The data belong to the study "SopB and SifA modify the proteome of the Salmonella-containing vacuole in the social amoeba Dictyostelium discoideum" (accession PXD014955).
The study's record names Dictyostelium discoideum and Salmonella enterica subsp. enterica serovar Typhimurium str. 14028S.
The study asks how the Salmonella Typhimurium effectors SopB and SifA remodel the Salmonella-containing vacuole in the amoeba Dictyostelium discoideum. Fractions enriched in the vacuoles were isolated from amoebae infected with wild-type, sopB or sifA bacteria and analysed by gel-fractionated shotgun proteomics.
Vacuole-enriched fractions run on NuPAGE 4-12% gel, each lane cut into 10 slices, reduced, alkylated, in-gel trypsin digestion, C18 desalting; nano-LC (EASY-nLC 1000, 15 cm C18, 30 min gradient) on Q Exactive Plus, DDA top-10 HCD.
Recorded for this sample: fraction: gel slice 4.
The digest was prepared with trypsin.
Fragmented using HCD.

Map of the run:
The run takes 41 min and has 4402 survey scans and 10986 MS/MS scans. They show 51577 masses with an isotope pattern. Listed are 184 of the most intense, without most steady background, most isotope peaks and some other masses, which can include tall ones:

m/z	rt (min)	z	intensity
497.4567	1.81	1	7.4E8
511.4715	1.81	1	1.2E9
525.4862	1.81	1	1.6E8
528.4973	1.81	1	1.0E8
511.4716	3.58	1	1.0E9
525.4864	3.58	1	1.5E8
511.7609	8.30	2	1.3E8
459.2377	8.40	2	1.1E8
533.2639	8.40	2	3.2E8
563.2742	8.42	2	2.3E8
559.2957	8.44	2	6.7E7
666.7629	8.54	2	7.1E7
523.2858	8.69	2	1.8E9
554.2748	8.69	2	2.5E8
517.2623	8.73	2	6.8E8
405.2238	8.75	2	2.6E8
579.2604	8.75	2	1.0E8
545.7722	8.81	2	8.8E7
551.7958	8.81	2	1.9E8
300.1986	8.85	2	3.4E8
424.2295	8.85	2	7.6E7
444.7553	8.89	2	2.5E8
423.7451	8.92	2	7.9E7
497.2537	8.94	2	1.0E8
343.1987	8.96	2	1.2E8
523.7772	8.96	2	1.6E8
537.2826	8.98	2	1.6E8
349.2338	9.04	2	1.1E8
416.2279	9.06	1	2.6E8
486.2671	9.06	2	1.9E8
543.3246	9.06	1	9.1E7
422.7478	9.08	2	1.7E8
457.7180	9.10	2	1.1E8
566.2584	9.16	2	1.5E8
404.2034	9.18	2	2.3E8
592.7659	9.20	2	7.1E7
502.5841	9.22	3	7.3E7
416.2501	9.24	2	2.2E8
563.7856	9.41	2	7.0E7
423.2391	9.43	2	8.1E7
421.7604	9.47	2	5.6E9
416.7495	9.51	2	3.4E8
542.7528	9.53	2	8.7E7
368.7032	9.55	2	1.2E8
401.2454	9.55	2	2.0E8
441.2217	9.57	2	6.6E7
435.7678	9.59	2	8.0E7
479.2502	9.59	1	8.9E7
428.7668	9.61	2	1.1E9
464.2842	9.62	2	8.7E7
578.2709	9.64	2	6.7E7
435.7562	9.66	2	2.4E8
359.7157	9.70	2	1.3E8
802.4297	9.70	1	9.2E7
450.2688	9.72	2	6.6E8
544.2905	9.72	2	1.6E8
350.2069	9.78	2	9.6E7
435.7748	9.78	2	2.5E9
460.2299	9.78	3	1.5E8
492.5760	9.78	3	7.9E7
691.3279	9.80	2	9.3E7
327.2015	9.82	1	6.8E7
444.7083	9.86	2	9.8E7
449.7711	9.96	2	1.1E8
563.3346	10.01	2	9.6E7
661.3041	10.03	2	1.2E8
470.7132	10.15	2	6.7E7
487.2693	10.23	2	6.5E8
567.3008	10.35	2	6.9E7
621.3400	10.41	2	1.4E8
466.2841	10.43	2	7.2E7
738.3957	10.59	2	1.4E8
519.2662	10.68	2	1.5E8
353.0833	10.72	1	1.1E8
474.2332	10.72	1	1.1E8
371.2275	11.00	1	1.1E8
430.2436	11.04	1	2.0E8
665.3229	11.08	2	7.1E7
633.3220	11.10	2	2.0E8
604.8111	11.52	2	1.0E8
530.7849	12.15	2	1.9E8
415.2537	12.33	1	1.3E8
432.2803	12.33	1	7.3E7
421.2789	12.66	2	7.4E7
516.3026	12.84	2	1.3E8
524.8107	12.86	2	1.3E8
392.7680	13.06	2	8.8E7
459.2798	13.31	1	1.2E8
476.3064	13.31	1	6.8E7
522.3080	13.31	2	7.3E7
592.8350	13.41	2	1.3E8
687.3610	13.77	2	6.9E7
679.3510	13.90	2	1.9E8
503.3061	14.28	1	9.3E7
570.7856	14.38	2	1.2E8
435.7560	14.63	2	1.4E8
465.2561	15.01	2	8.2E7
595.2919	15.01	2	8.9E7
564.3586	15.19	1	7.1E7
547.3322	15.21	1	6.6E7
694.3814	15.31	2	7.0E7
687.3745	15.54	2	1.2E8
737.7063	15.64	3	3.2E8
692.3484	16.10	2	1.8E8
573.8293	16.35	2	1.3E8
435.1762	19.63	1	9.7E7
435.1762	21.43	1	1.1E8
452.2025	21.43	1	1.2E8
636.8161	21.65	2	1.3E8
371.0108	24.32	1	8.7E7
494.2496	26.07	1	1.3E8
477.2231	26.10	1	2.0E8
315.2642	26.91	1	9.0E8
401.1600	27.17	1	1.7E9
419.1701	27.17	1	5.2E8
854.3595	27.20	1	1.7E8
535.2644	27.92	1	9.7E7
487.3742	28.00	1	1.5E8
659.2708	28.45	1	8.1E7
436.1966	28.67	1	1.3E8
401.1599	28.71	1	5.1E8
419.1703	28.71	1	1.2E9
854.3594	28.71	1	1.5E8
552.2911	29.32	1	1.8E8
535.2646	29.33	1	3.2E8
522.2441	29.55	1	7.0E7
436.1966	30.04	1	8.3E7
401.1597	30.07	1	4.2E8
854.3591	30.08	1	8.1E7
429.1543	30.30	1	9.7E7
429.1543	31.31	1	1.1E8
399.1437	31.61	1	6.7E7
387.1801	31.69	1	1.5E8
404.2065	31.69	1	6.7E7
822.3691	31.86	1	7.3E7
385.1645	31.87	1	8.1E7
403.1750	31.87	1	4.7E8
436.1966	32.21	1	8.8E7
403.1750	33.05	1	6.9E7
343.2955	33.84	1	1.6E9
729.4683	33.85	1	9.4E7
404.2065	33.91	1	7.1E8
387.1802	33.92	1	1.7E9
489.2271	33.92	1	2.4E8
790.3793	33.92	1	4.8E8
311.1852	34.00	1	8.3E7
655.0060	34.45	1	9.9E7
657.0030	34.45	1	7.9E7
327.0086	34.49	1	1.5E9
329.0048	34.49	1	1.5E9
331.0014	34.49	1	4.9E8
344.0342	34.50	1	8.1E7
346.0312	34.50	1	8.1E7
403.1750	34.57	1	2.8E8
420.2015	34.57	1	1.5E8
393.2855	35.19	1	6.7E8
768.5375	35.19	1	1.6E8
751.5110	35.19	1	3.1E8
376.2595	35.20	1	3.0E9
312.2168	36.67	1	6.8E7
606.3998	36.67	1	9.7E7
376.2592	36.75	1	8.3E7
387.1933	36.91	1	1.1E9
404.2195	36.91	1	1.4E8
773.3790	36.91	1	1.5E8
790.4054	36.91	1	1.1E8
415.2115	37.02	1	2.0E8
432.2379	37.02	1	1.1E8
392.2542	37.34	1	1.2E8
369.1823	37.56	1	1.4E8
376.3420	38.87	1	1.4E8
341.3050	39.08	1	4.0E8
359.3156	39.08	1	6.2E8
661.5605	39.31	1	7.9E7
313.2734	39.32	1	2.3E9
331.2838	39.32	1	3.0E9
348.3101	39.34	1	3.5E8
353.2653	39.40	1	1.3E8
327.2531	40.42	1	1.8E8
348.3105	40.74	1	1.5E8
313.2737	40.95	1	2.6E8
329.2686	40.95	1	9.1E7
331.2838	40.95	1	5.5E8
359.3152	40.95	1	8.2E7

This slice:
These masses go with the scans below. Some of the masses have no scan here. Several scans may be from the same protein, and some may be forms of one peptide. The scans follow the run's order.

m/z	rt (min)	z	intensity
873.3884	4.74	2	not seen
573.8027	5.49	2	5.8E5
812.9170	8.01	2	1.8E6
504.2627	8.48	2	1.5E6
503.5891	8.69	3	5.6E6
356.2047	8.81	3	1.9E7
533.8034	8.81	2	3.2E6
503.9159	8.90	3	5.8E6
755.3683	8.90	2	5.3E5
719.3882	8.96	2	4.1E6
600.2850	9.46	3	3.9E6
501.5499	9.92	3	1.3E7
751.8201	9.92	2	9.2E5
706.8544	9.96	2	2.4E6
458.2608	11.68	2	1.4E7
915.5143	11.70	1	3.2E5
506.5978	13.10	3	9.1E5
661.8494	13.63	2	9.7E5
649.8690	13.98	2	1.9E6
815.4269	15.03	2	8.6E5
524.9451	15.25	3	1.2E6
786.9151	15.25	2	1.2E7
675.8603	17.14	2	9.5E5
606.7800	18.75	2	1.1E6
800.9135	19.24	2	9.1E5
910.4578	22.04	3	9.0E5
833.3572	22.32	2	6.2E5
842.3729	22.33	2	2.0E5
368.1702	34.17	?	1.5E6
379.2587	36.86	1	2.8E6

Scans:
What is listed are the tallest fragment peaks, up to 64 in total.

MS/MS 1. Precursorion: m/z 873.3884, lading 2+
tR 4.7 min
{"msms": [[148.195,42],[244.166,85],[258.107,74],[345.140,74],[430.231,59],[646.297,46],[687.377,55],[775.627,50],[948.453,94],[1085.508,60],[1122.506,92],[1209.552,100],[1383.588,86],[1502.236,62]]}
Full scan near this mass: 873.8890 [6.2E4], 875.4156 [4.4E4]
Best match: SSTSSSSSSSSSSAVDAPK
Estimated confidence: probable, 90%
Source protein: SH3 domain-containing protein (DDB_G0273041, Q556K1)
Peak identities:
244.166 y2+
430.231 y4+
687.377 y7+
948.453 y10+
1122.506 y12+
1209.552 y13+
258.107 b3-H2O+
345.140 b4-H2O+

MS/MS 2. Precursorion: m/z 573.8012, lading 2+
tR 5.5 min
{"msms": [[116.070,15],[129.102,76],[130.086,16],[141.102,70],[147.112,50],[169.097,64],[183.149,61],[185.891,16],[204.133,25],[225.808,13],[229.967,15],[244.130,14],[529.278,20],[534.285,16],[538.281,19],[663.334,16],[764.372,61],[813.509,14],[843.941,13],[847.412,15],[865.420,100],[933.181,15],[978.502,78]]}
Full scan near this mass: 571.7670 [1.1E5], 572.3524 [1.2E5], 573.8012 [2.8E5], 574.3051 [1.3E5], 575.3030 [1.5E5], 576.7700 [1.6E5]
Best match: APLTTESATQK
Estimated confidence: confident, 99%
Source protein: Large ribosomal subunit protein uL23 (rpl23a, Q54BQ3)
Peak identities:
147.112 y1+
534.285 y5+
663.334 y6+
764.372 y7+
865.420 y8+
978.502 y9+
538.281 y10++
169.097 b2+
129.102 y1-H2O+
130.086 y1-NH3+
847.412 y8-H2O+
529.278 y10-H2O++
141.102 a2+

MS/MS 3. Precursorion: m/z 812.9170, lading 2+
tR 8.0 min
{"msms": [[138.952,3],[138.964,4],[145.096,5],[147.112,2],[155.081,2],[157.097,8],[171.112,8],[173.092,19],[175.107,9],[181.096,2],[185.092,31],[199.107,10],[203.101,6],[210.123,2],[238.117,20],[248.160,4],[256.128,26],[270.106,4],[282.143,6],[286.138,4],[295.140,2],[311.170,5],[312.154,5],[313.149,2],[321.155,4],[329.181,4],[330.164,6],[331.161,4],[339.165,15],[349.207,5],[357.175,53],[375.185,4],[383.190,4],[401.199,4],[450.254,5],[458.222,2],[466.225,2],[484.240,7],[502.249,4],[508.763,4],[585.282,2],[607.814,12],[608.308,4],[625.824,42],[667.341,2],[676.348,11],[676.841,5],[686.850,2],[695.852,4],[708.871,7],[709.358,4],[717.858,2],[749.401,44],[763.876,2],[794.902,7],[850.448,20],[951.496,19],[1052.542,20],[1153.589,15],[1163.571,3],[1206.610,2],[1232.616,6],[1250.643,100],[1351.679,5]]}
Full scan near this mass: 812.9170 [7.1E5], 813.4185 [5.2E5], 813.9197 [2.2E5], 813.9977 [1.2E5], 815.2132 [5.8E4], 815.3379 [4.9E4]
Best match: ATTTPTTTTPTTTTTK
Estimated confidence: confident, 99%
Source protein: WD40 repeat-containing protein (cirh1a, Q54BS1)
Peak identities:
147.112 y1+
248.160 y2+
349.207 y3+
450.254 y4+
749.401 y7+
850.448 y8+
951.496 y9+
1052.542 y10+
1153.589 y11+
1250.643 y12+
625.824 y12++
1351.679 y13+
676.348 y13++
173.092 b2+
375.185 b4+
667.341 y13-H2O++
155.081 b2-H2O+
256.128 b3-H2O+
357.175 b4-H2O+
145.096 a2+
171.112 int(TP-CO)
175.107 int(TT-CO)
181.096 int(TP-H2O)
185.092 int(TT-H2O)
199.107 int(TP)
203.101 int(TT)
401.199 int(TTTP)
502.249 int(PTTTT)

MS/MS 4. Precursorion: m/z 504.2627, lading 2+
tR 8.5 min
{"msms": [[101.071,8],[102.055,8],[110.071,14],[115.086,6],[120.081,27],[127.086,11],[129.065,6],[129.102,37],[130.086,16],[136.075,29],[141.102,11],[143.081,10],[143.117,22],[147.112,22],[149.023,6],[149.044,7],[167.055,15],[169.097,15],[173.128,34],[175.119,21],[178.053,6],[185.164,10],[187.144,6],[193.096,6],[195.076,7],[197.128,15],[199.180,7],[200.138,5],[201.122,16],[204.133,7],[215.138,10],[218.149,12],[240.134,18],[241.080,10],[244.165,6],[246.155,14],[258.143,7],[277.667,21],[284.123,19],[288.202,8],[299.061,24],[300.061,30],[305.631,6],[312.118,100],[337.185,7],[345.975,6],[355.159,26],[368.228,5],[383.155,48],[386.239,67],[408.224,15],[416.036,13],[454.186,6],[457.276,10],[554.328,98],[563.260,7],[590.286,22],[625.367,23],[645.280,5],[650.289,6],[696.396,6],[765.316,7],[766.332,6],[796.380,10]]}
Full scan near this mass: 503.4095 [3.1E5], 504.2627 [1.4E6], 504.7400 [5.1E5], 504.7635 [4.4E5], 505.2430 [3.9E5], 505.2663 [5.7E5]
Best match: [Gln->pyro-Glu]-QEAAAPAPAAK
Estimated confidence: confident, 99%
Source protein: Acetyltransferase component of pyruvate dehydrogenase complex (aceF, A0A0F6AWU9, Salmonella typhimurium)
Peak identities:
147.112 y1+
218.149 y2+
386.239 y4+
457.276 y5+
554.328 y6+
277.667 y6++
625.367 y7+
696.396 y8+
241.080 b2+
312.118 b3+
383.155 b4+
129.102 y1-H2O+
130.086 y1-NH3+
200.138 y2-H2O+
201.122 y2-NH3+
368.228 y4-H2O+
284.123 a3+
355.159 a4+
115.086 int(AA-CO)
141.102 int(AP-CO)
143.081 int(AA)
169.097 int(AP)
240.134 int(AAP)
337.185 int(APAP)
408.224 int(PAPAA)
101.071 imm. Q
102.055 imm. E

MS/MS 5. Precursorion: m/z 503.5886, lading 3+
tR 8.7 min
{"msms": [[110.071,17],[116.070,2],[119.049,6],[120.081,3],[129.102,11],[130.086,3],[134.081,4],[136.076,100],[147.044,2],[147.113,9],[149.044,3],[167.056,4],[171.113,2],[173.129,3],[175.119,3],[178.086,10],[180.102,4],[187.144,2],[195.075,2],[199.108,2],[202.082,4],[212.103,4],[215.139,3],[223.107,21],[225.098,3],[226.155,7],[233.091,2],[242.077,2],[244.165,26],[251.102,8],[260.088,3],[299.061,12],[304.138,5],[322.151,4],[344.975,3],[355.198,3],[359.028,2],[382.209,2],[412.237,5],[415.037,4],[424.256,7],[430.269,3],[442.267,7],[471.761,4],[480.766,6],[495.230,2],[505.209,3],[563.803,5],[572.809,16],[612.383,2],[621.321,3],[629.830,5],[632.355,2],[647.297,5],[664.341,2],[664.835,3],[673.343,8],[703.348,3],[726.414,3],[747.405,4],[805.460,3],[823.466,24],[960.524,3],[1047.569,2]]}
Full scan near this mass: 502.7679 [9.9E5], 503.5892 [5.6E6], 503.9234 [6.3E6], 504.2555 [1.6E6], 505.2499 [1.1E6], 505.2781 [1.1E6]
Best match: YSNPSHPNGLPTPK
Estimated confidence: confident, 99%
Source protein: Crystal protein (cryS, P21837)
Peak identities:
147.113 y1+
244.165 y2+
442.267 y4+
726.414 y7+
823.466 y8+
412.237 y8++
960.524 y9+
480.766 y9++
572.809 y11++
382.209 y11+++
629.830 y12++
673.343 y13++
251.102 b2+
129.102 y1-H2O+
130.086 y1-NH3+
226.155 y2-H2O+
424.256 y4-H2O+
355.198 y7-NH3++
805.460 y8-H2O+
471.761 y9-H2O++
563.803 y11-H2O++
621.321 y12-NH3++
664.341 y13-H2O++
664.835 y13-NH3++
233.091 b2-H2O+
223.107 a2+
171.113 int(GL)
199.108 int(PT)
202.082 int(SN)
212.103 int(NP)
225.098 int(SH)
304.138 int(PSH-H2O)
322.151 int(PSH)
110.071 imm. H
136.076 imm. Y

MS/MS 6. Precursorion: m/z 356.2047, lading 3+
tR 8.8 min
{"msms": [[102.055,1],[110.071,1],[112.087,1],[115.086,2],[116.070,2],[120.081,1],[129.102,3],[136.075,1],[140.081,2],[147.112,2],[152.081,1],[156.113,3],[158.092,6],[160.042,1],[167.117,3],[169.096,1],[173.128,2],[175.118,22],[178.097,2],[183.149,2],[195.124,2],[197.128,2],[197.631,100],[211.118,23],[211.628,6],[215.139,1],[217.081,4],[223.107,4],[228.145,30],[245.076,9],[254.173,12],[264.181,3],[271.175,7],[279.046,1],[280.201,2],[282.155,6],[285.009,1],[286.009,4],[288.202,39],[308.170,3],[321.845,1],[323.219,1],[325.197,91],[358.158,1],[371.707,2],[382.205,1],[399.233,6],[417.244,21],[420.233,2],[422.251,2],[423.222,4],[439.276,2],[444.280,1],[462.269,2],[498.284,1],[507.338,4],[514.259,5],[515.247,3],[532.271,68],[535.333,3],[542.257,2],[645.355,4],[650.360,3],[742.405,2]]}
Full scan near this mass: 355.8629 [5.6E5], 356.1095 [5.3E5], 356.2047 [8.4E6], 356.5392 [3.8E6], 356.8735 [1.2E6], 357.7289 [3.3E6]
Best match: ARPPIDELR
Estimated confidence: confident, 99%
Source protein: Crystal protein (cryS, P21837)
Peak identities:
175.118 y1+
288.202 y2+
417.244 y3+
532.271 y4+
645.355 y5+
742.405 y6+
371.707 y6++
420.233 y7++
498.284 y8++
228.145 b2+
325.197 b3+
422.251 b4+
211.628 b4++
535.333 b5+
650.360 b6+
158.092 y1-NH3+
271.175 y2-NH3+
399.233 y3-H2O+
514.259 y4-H2O+
515.247 y4-NH3+
211.118 b2-NH3+
308.170 b3-NH3+
507.338 a5+
217.081 int(DE-CO)
245.076 int(DE)
358.158 int(IDE)
423.222 int(PPID)
102.055 imm. E
112.087 imm. R-NH3

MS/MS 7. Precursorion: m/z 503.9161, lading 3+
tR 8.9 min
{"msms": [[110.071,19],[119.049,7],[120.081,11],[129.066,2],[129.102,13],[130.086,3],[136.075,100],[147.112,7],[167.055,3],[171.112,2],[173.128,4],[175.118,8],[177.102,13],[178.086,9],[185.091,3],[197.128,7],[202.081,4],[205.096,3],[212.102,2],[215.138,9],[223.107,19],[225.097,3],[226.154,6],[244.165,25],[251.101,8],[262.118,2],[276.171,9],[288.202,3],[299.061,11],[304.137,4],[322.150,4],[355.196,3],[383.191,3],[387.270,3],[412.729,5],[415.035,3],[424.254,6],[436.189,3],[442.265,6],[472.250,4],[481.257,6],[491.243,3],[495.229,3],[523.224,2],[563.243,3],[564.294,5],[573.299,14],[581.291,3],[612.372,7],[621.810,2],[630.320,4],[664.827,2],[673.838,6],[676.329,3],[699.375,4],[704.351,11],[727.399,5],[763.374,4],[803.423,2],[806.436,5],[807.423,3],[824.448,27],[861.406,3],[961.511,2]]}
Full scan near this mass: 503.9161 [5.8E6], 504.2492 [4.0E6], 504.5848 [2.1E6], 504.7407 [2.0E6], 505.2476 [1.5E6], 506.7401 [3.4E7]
Relative to scan 5, this peptide measures about 0.98 Da heavier. Shared peaks include scan 5's b2+, y1+, y2+ and y4+. Shifted by that mass, divided by the ion's charge: scan 5's y7+ to 727.399, y8+ to 824.448, y8++ to 412.729, y9+ to 961.511, y9++ to 481.257.
Best match: YSNPSHPN[Deamidated]GLPTPK
Estimated confidence: confident, 99%
Source protein: Crystal protein (cryS, P21837)
Peak identities:
147.112 y1+
244.165 y2+
442.265 y4+
612.372 y6+
727.399 y7+
824.448 y8+
412.729 y8++
961.511 y9+
481.257 y9++
573.299 y11++
630.320 y12++
673.838 y13++
251.101 b2+
129.102 y1-H2O+
130.086 y1-NH3+
226.154 y2-H2O+
424.254 y4-H2O+
355.196 y7-H2O++
806.436 y8-H2O+
807.423 y8-NH3+
472.250 y9-H2O++
564.294 y11-H2O++
621.810 y12-NH3++
664.827 y13-H2O++
223.107 a2+
171.112 int(GL)
185.091 int(PS)
202.081 int(SN)
212.102 int(NP)
225.097 int(SH)
304.137 int(PSH-H2O)
322.150 int(PSH)
383.191 int(PN[Deamidated]GL)
581.291 int(PN[Deamidated]GLPT)
110.071 imm. H
136.075 imm. Y

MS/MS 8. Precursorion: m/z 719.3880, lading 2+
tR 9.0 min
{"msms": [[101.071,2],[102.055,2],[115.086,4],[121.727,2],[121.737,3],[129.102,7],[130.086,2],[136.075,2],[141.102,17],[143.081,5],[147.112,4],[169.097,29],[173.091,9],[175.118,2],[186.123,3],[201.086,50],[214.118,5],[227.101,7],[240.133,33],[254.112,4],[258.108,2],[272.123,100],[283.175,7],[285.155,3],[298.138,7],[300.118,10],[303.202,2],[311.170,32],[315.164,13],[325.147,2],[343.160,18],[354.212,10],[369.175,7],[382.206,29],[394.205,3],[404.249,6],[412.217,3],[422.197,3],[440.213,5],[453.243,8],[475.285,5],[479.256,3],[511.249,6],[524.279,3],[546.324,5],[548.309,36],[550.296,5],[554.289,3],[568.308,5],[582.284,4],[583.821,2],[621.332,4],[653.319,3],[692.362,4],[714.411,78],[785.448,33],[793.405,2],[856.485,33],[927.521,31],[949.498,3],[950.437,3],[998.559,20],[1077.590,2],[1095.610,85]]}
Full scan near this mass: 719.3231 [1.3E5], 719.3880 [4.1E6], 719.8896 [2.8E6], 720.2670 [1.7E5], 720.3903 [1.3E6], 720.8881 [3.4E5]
Best match: AEAAPAAAAPAAATGVK
Estimated confidence: confident, 99%
Source protein: Acetyltransferase component of pyruvate dehydrogenase complex (aceF, A0A0F6AWU9, Salmonella typhimurium)
Peak identities:
147.112 y1+
303.202 y3+
404.249 y4+
475.285 y5+
546.324 y6+
714.411 y8+
785.448 y9+
856.485 y10+
927.521 y11+
998.559 y12+
1095.610 y13+
548.309 y13++
201.086 b2+
272.123 b3+
343.160 b4+
440.213 b5+
511.249 b6+
582.284 b7+
653.319 b8+
129.102 y1-H2O+
130.086 y1-NH3+
254.112 b3-H2O+
325.147 b4-H2O+
422.197 b5-H2O+
173.091 a2+
315.164 a4+
412.217 a5+
554.289 a7+
115.086 int(AA-CO)
141.102 int(AP-CO)
143.081 int(AA)
169.097 int(AP)
214.118 int(AAA)
240.133 int(AAP)
285.155 int(AAAA)
311.170 int(AAPA)
369.175 int(EAAP)
382.206 int(PAAAA)
479.256 int(PAAAAP)
102.055 imm. E

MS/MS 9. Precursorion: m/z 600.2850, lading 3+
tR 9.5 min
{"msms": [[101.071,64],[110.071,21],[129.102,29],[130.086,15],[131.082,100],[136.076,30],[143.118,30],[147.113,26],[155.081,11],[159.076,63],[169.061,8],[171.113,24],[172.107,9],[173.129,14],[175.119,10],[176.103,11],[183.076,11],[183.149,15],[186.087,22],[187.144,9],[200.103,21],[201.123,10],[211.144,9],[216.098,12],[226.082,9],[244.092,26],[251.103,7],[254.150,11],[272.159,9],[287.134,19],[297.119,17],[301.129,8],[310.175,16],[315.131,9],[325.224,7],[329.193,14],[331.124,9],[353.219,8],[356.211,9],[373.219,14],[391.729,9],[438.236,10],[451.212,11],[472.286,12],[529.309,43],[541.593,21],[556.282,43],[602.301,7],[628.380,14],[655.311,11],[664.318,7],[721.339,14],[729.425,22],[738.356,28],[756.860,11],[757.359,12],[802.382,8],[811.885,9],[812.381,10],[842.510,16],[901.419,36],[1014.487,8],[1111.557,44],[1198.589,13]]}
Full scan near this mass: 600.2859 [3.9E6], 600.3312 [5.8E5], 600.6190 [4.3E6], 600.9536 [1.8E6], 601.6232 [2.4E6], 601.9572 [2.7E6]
Best match: SAQANESPIYHYQYK
Estimated confidence: confident, 99%
Source protein: Crystal protein (cryS, P21837)
Peak identities:
147.113 y1+
310.175 y2+
438.236 y3+
738.356 y5+
901.419 y6+
451.212 y6++
1111.557 y8+
556.282 y8++
1198.589 y9+
664.318 y10++
721.339 y11++
756.860 y12++
159.076 b2+
287.134 b3+
129.102 y1-H2O+
130.086 y1-NH3+
655.311 y10-H2O++
811.885 y13-H2O++
812.381 y13-NH3++
131.082 a2+
172.107 int(AQ-CO)
183.149 int(PI-CO)
186.087 int(AN)
200.103 int(AQ)
211.144 int(PI)
216.098 int(NE-CO)
226.082 int(NE-H2O)
244.092 int(NE)
297.119 int(ANE-H2O)
301.129 int(YH)
315.131 int(ANE)
331.124 int(NES)
802.382 int(PIYHYQ)
101.071 imm. Q
110.071 imm. H
136.076 imm. Y
757.359 y12++ isotope

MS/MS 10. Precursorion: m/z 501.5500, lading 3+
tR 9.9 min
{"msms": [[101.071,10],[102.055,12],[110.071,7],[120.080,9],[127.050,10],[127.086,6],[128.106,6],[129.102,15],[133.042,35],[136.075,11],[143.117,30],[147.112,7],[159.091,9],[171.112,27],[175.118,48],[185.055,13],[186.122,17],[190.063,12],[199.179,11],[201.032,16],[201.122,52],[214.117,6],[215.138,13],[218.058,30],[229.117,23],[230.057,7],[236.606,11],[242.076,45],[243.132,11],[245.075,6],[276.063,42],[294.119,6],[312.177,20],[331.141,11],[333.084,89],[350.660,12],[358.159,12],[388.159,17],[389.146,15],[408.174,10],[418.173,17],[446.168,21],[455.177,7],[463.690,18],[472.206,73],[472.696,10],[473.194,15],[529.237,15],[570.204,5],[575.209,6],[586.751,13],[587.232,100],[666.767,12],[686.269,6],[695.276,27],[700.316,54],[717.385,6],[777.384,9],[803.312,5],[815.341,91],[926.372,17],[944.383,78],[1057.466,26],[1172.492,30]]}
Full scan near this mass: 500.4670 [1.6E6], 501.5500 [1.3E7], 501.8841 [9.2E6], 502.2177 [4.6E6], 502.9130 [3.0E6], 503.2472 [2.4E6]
Best match: IGC[Carbamidomethyl]DLEDIDC[Carbamidomethyl]HR
Estimated confidence: confident, 99%
Source protein: Crystal protein (cryS, P21837)
Peak identities:
175.118 y1+
312.177 y2+
472.206 y3+
236.606 y3++
587.232 y4+
294.119 y4++
700.316 y5+
350.660 y5++
815.341 y6+
408.174 y6++
944.383 y7+
472.696 y7++
1057.466 y8+
529.237 y8++
1172.492 y9+
586.751 y9++
666.767 y10++
695.276 y11++
171.112 b2+
331.141 b3+
446.168 b4+
803.312 b7+
455.177 y3-NH3+
570.204 y4-NH3+
926.372 y7-H2O+
463.690 y7-H2O++
686.269 y11-H2O++
143.117 a2+
418.173 a4+
190.063 int(GC[Carbamidomethyl]-CO)
201.122 int(DL-CO)
215.138 int(LE-CO)
218.058 int(GC[Carbamidomethyl])
229.117 int(DL)
243.132 int(LE)
245.075 int(ED)
276.063 int(C[Carbamidomethyl]D)
333.084 int(GC[Carbamidomethyl]D)
358.159 int(DLE)
389.146 int(C[Carbamidomethyl]DL)
102.055 imm. E
110.071 imm. H
133.042 imm. C(cam)

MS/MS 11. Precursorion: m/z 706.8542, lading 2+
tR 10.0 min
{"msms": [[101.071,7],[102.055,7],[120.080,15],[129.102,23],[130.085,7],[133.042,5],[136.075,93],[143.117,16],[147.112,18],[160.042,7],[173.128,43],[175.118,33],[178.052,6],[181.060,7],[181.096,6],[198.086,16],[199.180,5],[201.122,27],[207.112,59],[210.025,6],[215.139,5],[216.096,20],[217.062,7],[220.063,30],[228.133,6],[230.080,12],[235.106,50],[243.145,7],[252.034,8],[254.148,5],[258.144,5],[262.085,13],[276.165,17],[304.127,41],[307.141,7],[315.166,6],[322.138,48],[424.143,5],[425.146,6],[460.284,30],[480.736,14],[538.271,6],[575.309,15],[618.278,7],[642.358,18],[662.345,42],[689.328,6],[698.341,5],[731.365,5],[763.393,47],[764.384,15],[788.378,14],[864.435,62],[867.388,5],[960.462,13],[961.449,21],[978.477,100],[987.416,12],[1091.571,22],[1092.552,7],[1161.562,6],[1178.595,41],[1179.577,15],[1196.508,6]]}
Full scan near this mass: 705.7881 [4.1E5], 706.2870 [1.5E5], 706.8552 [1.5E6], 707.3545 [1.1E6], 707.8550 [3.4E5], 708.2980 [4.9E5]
Best match: YASLNTTSDAITR
Estimated confidence: confident, 99%
Source protein: Glutamine--fructose-6-phosphate aminotransferase [isomerizing] (DDB_G0286603, Q54LK1)
Peak identities:
175.118 y1+
276.165 y2+
460.284 y4+
575.309 y5+
662.345 y6+
763.393 y7+
864.435 y8+
978.477 y9+
1091.571 y10+
1178.595 y11+
235.106 b2+
322.138 b3+
960.462 y9-H2O+
961.449 y9-NH3+
480.736 y9-H2O++
1161.562 y11-NH3+
304.127 b3-H2O+
207.112 a2+
698.341 prec-NH3++
173.128 int(SL-CO)
198.086 int(NT-H2O)
201.122 int(SL)
215.139 int(IT)
216.096 int(NT)
228.133 int(LN)
315.166 int(SLN)
136.075 imm. Y

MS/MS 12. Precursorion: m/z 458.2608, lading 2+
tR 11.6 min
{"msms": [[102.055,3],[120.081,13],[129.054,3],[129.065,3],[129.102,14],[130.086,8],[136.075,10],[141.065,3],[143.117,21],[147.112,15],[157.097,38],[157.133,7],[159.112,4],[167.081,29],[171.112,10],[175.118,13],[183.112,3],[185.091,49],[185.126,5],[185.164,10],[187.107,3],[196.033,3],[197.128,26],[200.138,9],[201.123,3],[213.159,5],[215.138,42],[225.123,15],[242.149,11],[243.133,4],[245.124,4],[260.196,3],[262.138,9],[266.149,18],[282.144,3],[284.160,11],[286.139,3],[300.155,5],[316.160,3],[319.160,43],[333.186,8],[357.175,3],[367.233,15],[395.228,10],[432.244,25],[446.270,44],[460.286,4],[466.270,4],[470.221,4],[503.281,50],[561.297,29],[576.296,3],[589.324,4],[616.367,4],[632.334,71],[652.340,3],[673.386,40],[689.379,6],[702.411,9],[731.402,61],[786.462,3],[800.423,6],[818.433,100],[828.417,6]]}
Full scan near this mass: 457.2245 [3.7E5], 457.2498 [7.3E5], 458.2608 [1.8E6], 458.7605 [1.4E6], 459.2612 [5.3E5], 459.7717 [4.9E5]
Best match: ELGLAIGDK
Estimated confidence: confident, 99%
Source protein: Crystal protein (cryS, P21837)
Peak identities:
147.112 y1+
262.138 y2+
319.160 y3+
432.244 y4+
503.281 y5+
616.367 y6+
673.386 y7+
786.462 y8+
243.133 b2+
300.155 b3+
129.102 y1-H2O+
130.086 y1-NH3+
225.123 b2-H2O+
282.144 b3-H2O+
395.228 b4-H2O+
102.055 a1+
215.138 a2+
242.149 int(GLA)
286.139 int(IGD)
357.175 int(AIGD)

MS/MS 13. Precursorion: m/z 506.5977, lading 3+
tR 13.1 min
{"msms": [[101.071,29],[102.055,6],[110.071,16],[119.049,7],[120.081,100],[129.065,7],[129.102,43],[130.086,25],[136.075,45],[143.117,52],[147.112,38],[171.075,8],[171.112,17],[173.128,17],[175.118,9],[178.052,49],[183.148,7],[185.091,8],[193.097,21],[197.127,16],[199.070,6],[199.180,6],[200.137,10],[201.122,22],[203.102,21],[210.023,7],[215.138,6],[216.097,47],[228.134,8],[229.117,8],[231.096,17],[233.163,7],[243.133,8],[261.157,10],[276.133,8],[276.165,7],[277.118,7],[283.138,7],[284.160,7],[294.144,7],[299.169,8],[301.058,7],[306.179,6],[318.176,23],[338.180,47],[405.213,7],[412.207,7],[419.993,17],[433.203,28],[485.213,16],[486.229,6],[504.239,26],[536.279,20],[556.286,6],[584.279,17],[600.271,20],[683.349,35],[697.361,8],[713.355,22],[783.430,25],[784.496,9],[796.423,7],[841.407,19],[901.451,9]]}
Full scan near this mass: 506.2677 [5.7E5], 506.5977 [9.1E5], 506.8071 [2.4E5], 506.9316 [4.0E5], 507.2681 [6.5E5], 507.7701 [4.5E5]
Best match: TM[Oxidation]VHVLFGIAN[Deamidated]GNK
Estimated confidence: confident, 98%
Source protein: Crystal protein (cryS, P21837)
Peak identities:
147.112 y1+
261.157 y2+
318.176 y3+
433.203 y4+
504.239 y5+
485.213 b4+
584.279 b5+
697.361 b6+
901.451 b8+
129.102 y1-H2O+
130.086 y1-NH3+
185.091 b2-CH4SO+
284.160 b3-CH4SO+
556.286 a5+
110.071 imm. H
120.081 imm. F

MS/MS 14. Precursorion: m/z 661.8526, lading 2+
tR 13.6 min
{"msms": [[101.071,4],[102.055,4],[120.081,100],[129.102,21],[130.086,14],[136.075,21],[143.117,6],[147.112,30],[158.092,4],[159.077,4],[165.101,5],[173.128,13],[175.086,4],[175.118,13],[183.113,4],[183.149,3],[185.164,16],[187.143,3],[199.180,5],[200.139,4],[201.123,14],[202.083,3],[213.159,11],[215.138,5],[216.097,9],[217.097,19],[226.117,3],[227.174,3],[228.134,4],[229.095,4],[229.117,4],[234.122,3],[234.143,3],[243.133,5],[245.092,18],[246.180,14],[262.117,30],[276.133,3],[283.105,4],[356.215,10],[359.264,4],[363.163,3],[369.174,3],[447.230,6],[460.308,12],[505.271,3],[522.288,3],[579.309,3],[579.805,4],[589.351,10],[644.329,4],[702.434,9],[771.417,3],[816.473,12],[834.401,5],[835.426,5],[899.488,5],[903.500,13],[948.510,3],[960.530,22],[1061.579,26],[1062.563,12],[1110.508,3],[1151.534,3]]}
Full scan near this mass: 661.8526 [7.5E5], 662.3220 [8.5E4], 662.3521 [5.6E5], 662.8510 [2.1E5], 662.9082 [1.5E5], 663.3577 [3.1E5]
Best match: FNTGSNLETLVK
Estimated confidence: confident, 99%
Source protein: Stress-activated protein kinase alpha (spkA-1, Q86AT8)
Peak identities:
147.112 y1+
246.180 y2+
359.264 y3+
460.308 y4+
589.351 y5+
702.434 y6+
816.473 y7+
903.500 y8+
960.530 y9+
1061.579 y10+
262.117 b2+
363.163 b3+
129.102 y1-H2O+
130.086 y1-NH3+
522.288 y10-H2O++
579.309 y11-H2O++
579.805 y11-NH3++
245.092 b2-NH3+
234.122 a2+
159.077 int(TG)
185.164 int(LV-CO)
187.143 int(TL-CO)
200.139 int(NL-CO)
202.083 int(SN)
213.159 int(LV)
215.138 int(TL)
216.097 int(NT)
228.134 int(NL)
243.133 int(LE)
102.055 imm. E
120.081 imm. F

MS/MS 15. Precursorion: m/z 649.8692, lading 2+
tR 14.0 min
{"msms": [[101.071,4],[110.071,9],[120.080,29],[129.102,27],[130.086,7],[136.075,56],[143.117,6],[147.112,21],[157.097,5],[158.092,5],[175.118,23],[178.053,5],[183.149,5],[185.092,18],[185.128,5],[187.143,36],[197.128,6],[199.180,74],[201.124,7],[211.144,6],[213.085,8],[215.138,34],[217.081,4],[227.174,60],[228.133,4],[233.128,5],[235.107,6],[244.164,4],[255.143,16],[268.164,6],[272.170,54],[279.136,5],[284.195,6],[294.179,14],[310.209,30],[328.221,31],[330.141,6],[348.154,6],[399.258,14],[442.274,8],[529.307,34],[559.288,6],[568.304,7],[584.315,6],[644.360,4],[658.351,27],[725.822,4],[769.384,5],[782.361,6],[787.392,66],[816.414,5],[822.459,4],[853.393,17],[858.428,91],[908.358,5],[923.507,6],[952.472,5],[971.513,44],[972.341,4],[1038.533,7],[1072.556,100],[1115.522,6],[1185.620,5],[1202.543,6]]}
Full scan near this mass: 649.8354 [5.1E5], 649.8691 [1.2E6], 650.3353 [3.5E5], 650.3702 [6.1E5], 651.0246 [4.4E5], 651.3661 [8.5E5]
Best match: ILTLAEESGIPR
Estimated confidence: confident, 99%
Source protein: Glutamine--fructose-6-phosphate aminotransferase [isomerizing] (DDB_G0286603, Q54LK1)
Peak identities:
175.118 y1+
272.170 y2+
442.274 y4+
529.307 y5+
658.351 y6+
787.392 y7+
858.428 y8+
971.513 y9+
1072.556 y10+
227.174 b2+
328.221 b3+
158.092 y1-NH3+
255.143 y2-NH3+
769.384 y7-H2O+
584.315 y11-H2O++
310.209 b3-H2O+
199.180 a2+
183.149 int(IP-CO)
185.128 int(LA)
187.143 int(LT-CO)
197.128 int(LT-H2O)
211.144 int(IP)
215.138 int(LT)
217.081 int(ES)
268.164 int(GIP)
399.258 int(LTLA)

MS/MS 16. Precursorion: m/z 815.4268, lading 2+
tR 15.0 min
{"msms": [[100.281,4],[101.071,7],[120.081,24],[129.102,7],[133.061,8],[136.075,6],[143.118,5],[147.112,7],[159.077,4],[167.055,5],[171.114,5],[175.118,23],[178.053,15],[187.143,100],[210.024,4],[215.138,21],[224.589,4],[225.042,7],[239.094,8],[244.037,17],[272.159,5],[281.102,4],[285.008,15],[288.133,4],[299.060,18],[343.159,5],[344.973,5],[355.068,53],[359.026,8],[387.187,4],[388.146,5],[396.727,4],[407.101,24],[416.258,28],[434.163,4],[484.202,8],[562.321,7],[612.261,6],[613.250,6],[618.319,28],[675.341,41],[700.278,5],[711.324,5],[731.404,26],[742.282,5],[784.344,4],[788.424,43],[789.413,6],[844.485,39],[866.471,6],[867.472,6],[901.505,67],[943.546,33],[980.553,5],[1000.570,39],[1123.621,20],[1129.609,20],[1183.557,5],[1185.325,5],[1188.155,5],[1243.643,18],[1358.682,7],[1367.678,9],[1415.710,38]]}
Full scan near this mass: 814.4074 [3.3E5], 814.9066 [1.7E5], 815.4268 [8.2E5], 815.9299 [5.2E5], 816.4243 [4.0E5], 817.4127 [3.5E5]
Best match: TLGDNEVLLSD[Carbamidomethyl]GAIR
Estimated confidence: likely, 70%
Source protein: Crystal protein (cryS, P21837), if the peptide is right
Peak identities:
175.118 y1+
416.258 y4+
675.341 y6+
788.424 y7+
901.505 y8+
1000.570 y9+
1129.609 y10+
1243.643 y11+
1358.682 y12+
1415.710 y13+
215.138 b2+
272.159 b3+
387.187 b4+
484.202 b5-NH3+
612.261 b6-H2O+
613.250 b6-NH3+
711.324 b7-H2O+
187.143 a2+
343.159 int(NEV)
388.146 int(SD[Carbamidomethyl]GA)

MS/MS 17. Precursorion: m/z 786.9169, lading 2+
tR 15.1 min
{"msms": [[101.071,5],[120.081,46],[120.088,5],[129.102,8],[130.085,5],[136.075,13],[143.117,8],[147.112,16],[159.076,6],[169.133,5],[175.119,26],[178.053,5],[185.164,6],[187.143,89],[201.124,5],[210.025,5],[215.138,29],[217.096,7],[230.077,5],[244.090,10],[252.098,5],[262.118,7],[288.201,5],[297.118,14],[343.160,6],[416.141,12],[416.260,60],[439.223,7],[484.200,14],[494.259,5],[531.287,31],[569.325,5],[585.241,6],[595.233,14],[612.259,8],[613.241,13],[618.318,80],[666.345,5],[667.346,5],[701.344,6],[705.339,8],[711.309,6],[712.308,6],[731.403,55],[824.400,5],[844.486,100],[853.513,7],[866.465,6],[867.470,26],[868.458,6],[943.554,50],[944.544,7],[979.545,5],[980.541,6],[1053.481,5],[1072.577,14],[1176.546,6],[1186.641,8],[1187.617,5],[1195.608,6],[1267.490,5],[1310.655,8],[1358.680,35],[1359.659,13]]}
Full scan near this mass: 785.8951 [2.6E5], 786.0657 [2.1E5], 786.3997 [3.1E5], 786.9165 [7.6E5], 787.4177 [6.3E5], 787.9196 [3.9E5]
Best match: TLGDNEVLLSDGAIR
Estimated confidence: confident, 99%
Source protein: Crystal protein (cryS, P21837)
Peak identities:
175.119 y1+
288.201 y2+
416.260 y4+
531.287 y5+
618.318 y6+
731.403 y7+
844.486 y8+
943.554 y9+
1186.641 y11+
1358.680 y13+
215.138 b2+
484.200 b5-NH3+
612.259 b6-H2O+
613.241 b6-NH3+
712.308 b7-NH3+
187.143 a2+
201.124 int(LS)
230.077 int(DN)
244.090 int(NE)
343.160 int(NEV)
416.141 int(GDNE)

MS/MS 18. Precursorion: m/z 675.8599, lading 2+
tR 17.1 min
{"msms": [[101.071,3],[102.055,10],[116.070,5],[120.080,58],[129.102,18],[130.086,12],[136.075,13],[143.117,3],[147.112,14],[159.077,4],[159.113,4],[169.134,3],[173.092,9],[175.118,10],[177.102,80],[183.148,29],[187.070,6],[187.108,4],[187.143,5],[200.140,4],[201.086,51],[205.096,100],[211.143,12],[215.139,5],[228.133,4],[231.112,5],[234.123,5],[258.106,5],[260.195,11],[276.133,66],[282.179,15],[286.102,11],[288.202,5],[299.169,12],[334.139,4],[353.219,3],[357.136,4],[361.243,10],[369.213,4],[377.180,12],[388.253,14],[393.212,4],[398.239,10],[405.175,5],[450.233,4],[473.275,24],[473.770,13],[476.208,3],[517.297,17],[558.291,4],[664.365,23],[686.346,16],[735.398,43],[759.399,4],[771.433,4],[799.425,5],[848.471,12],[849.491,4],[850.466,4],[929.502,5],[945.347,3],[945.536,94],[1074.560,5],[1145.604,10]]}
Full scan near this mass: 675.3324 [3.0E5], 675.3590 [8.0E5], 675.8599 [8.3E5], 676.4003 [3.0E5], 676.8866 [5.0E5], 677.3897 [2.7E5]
Best match: GFAEPIAFEGALK selected as M+1
Estimated confidence: confident, 99%
Source protein: Glutamine--fructose-6-phosphate aminotransferase [isomerizing] (DDB_G0286603, Q54LK1)
Peak identities:
147.112 y1+
260.195 y2+
388.253 y4+
517.297 y5+
664.365 y6+
735.398 y7+
945.536 y9+
473.275 y9++
1145.604 y11+
205.096 b2+
276.133 b3+
405.175 b4+
686.346 b7+
129.102 y1-H2O+
130.086 y1-NH3+
177.102 a2+
377.180 a4+
159.077 int(EG-CO)
173.092 int(AE-CO)
183.148 int(PI-CO)
187.070 int(EG)
201.086 int(AE)
211.143 int(PI)
258.106 int(EGA)
282.179 int(PIA)
334.139 int(FEG)
558.291 int(PIAFE)
102.055 imm. E
120.080 imm. F

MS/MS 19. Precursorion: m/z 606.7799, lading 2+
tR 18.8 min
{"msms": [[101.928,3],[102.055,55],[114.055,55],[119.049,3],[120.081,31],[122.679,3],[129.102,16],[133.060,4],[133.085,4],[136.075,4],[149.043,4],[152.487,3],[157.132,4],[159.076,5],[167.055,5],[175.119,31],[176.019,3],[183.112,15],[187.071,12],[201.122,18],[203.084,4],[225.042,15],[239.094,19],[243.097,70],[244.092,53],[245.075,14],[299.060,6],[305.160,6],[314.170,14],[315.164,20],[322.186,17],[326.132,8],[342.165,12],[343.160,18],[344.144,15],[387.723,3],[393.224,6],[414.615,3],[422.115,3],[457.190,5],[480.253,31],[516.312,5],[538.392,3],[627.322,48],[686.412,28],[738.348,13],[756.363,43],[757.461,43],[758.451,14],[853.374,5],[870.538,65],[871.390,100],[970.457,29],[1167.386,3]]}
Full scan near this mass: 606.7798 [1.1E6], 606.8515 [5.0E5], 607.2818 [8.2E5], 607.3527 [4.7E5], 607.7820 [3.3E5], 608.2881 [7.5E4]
Best match: [Acetyl]-AEVDEFSAFR
Estimated confidence: confident, 99%
Source protein: Translocon-associated protein subunit gamma (ssr3, Q55GT5)
Peak identities:
175.119 y1+
322.186 y2+
393.224 y3+
480.253 y4+
627.322 y5+
314.170 y5++
756.363 y6+
871.390 y7+
970.457 y8+
114.055 b1+
243.097 b2+
342.165 b3+
457.190 b4+
305.160 y2-NH3+
738.348 y6-H2O+
853.374 y7-H2O+
159.076 int(SA)
245.075 int(DE)
326.132 int(EVD-H2O)
344.144 int(EVD)
102.055 imm. E
120.081 imm. F
Probably mixed in: DAGVIAGLEVLR, charge 2, m/z 606.85; its peaks: b2+ 187.071, b3+ 244.092, b4+ 343.160, y4+ 516.312, y6+ 686.412, y8+ 870.538

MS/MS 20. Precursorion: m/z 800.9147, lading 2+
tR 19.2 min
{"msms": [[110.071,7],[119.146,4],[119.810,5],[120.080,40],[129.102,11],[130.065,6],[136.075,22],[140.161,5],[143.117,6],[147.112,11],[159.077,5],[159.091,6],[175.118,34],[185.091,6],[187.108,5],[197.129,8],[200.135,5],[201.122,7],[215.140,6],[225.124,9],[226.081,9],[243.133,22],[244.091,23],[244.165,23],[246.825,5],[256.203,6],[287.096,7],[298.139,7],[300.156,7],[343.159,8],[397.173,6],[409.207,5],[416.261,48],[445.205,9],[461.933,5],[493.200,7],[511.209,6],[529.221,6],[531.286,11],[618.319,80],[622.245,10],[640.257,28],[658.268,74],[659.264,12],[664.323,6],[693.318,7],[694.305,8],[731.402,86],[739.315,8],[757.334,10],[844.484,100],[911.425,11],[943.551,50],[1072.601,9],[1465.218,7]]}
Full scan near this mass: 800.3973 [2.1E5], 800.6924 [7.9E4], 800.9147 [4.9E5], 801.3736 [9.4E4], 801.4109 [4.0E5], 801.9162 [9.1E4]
Against scan 17, this peptide measures about 28.00 Da heavier. The peaks in common include scan 17's y1+, y4+, y5+, y6+, y7+, y8+ and y9+. Moved by the same mass: scan 17's b2+ to 243.133.
Best match: [Formyl]-TLGDNEVLLSDGAIR
Estimated confidence: likely, 75%
Close rivals: T[Formyl]LGDNEVLLSDGAIR (unlikely, 10%)
The peaks do not settle the modification site.
Source protein: Crystal protein (cryS, P21837)
Peak identities under the best match:
175.118 y1+
416.261 y4+
531.286 y5+
618.319 y6+
731.402 y7+
844.484 y8+
943.551 y9+
1072.601 y10+
243.133 b2+
300.156 b3+
529.221 b5+
658.268 b6+
757.334 b7+
225.124 b2-H2O+
397.173 b4-H2O+
511.209 b5-H2O+
640.257 b6-H2O+
739.315 b7-H2O+
215.140 a2+
201.122 int(LS)
226.081 int(NE-H2O)
244.091 int(NE)
287.096 int(GDN)
343.159 int(NEV)

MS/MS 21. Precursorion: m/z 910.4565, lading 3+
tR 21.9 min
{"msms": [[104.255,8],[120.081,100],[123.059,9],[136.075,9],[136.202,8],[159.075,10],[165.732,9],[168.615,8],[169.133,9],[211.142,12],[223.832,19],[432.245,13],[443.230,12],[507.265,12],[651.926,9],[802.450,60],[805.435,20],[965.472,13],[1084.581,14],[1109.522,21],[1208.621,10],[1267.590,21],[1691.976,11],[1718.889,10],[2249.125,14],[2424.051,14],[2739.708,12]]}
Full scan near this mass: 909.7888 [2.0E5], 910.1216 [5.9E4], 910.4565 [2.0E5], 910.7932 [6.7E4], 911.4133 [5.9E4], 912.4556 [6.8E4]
Best match: VPVM[Oxidation]VFIPGGAFTQGTGSC[Carbamidomethyl]PLYDGLK selected as M+2
Estimated confidence: probable, 90%
Source protein: Crystal protein (cryS, P21837)
Peak identities:
432.245 y4+
805.435 y7+
965.472 y8+
1109.522 y10+
1267.590 y12+
443.230 b4+
802.450 b7+
1084.581 b11+
169.133 a2+
159.075 int(GT)
211.142 int(IP)
507.265 int(M[Oxidation]VFI)
120.081 imm. F
136.075 imm. Y

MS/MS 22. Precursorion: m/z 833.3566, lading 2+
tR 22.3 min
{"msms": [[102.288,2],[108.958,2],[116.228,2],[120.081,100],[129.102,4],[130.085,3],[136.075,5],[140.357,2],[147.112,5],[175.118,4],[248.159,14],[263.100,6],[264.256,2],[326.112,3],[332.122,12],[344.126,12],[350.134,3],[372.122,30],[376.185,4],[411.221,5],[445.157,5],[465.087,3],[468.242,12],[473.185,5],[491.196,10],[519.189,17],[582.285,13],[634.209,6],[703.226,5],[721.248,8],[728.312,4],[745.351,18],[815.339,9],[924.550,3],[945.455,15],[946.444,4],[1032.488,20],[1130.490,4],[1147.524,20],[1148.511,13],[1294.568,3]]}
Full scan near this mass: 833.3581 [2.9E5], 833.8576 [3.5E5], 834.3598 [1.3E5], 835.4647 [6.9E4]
Best match: C[Pyro-carbamidomethyl]DLFDSLSYNGYTK
Estimated confidence: likely, 70%
Source protein: Crystal protein (cryS, P21837), if the peptide is right
Peak identities:
147.112 y1+
248.159 y2+
411.221 y3+
468.242 y4+
582.285 y5+
745.351 y6+
945.455 y8+
1032.488 y9+
1147.524 y10+
372.122 b3+
519.189 b4+
634.209 b5+
721.248 b6+
129.102 y1-H2O+
130.085 y1-NH3+
728.312 y6-NH3+
1130.490 y10-NH3+
703.226 b6-H2O+
344.126 a3+
491.196 a4+
263.100 int(FD)
332.122 int(FDS-H2O)
350.134 int(FDS)
376.185 int(DLF)
120.081 imm. F
136.075 imm. Y

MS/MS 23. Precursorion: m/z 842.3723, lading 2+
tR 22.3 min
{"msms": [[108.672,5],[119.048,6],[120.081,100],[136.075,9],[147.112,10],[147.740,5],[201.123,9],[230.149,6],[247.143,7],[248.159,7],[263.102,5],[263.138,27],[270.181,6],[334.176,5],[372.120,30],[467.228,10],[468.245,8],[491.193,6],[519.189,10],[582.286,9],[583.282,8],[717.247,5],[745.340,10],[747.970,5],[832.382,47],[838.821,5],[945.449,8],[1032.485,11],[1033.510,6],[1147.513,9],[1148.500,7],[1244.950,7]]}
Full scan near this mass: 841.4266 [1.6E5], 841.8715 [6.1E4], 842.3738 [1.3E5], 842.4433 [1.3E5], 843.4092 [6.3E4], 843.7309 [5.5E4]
Best match: C[Carbamidomethyl]DLFDSLSYNGYTK selected as M+1
Estimated confidence: confident, 99%
Source protein: Crystal protein (cryS, P21837)
Peak identities:
147.112 y1+
248.159 y2+
468.245 y4+
582.286 y5+
745.340 y6+
832.382 y7+
945.449 y8+
1032.485 y9+
1147.513 y10+
230.149 y2-H2O+
201.123 int(SL)
263.102 int(FD)
120.081 imm. F
136.075 imm. Y

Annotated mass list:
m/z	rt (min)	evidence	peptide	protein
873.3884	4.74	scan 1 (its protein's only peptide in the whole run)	SSTSSSSSSSSSSAVDAPK	SH3 domain-containing protein (Q556K1) (rests on one peptide)
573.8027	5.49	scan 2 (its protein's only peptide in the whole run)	APLTTESATQK	rpl23a (rests on one peptide)
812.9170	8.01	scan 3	ATTTPTTTTPTTTTTK	cirh1a
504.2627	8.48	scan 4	[Gln->pyro-Glu]-QEAAAPAPAAK	aceF
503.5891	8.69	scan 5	YSNPSHPNGLPTPK	cryS
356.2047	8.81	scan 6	ARPPIDELR	cryS
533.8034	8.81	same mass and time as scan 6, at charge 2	ARPPIDELR	cryS
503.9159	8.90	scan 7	YSNPSHPN[Deamidated]GLPTPK	cryS
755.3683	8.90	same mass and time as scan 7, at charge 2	YSNPSHPN[Deamidated]GLPTPK	cryS
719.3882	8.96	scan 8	AEAAPAAAAPAAATGVK	aceF
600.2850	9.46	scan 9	SAQANESPIYHYQYK	cryS
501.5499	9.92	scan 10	IGC[Carbamidomethyl]DLEDIDC[Carbamidomethyl]HR	cryS
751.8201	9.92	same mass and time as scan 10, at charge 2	IGC[Carbamidomethyl]DLEDIDC[Carbamidomethyl]HR	cryS
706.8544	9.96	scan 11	YASLNTTSDAITR	Glutamine--fructose-6-phosphate aminotransferase [isomerizing] (Q54LK1)
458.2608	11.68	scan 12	ELGLAIGDK	cryS
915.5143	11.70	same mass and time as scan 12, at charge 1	ELGLAIGDK	cryS
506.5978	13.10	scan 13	TM[Oxidation]VHVLFGIAN[Deamidated]GNK	cryS
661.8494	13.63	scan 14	FNTGSNLETLVK	spkA-1
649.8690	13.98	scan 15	ILTLAEESGIPR	Glutamine--fructose-6-phosphate aminotransferase [isomerizing] (Q54LK1)
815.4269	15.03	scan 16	TLGDNEVLLSD[Carbamidomethyl]GAIR (uncertain)	cryS, if the peptide is right
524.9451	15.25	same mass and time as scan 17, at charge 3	TLGDNEVLLSDGAIR	cryS
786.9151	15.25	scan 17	TLGDNEVLLSDGAIR	cryS
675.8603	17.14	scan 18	GFAEPIAFEGALK selected as M+1	Glutamine--fructose-6-phosphate aminotransferase [isomerizing] (Q54LK1)
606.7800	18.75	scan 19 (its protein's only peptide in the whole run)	[Acetyl]-AEVDEFSAFR	ssr3 (rests on one peptide)
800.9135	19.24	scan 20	[Formyl]-TLGDNEVLLSDGAIR (site uncertain)	cryS
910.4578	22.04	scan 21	VPVM[Oxidation]VFIPGGAFTQGTGSC[Carbamidomethyl]PLYDGLK selected as M+2	cryS
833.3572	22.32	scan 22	C[Pyro-carbamidomethyl]DLFDSLSYNGYTK (uncertain)	cryS, if the peptide is right
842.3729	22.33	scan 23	C[Carbamidomethyl]DLFDSLSYNGYTK selected as M+1	cryS
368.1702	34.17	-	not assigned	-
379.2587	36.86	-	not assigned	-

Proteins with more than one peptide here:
- Scans 4 and 8: 2 peptides of Acetyltransferase component of pyruvate dehydrogenase complex (aceF, A0A0F6AWU9, Salmonella typhimurium). These scans cover residues 191-207 and 292-302 of its 629 residues.
- Scans 5, 6, 7, 9, 10, 12, 13, 17, 20, 21 and 23: 9 peptides of Crystal protein (cryS, P21837). These scans cover residues 30-44, 60-68, 128-153, 265-276, 289-297, 360-373, 411-425, 483-496 and 527-540 of its 550 residues. Scans 16 and 22 may belong here too.
- Scans 11, 15 and 18: 3 peptides of Glutamine--fructose-6-phosphate aminotransferase [isomerizing] (DDB_G0286603, Q54LK1). These scans cover residues 89-101, 402-413 and 516-528 of its 649 residues.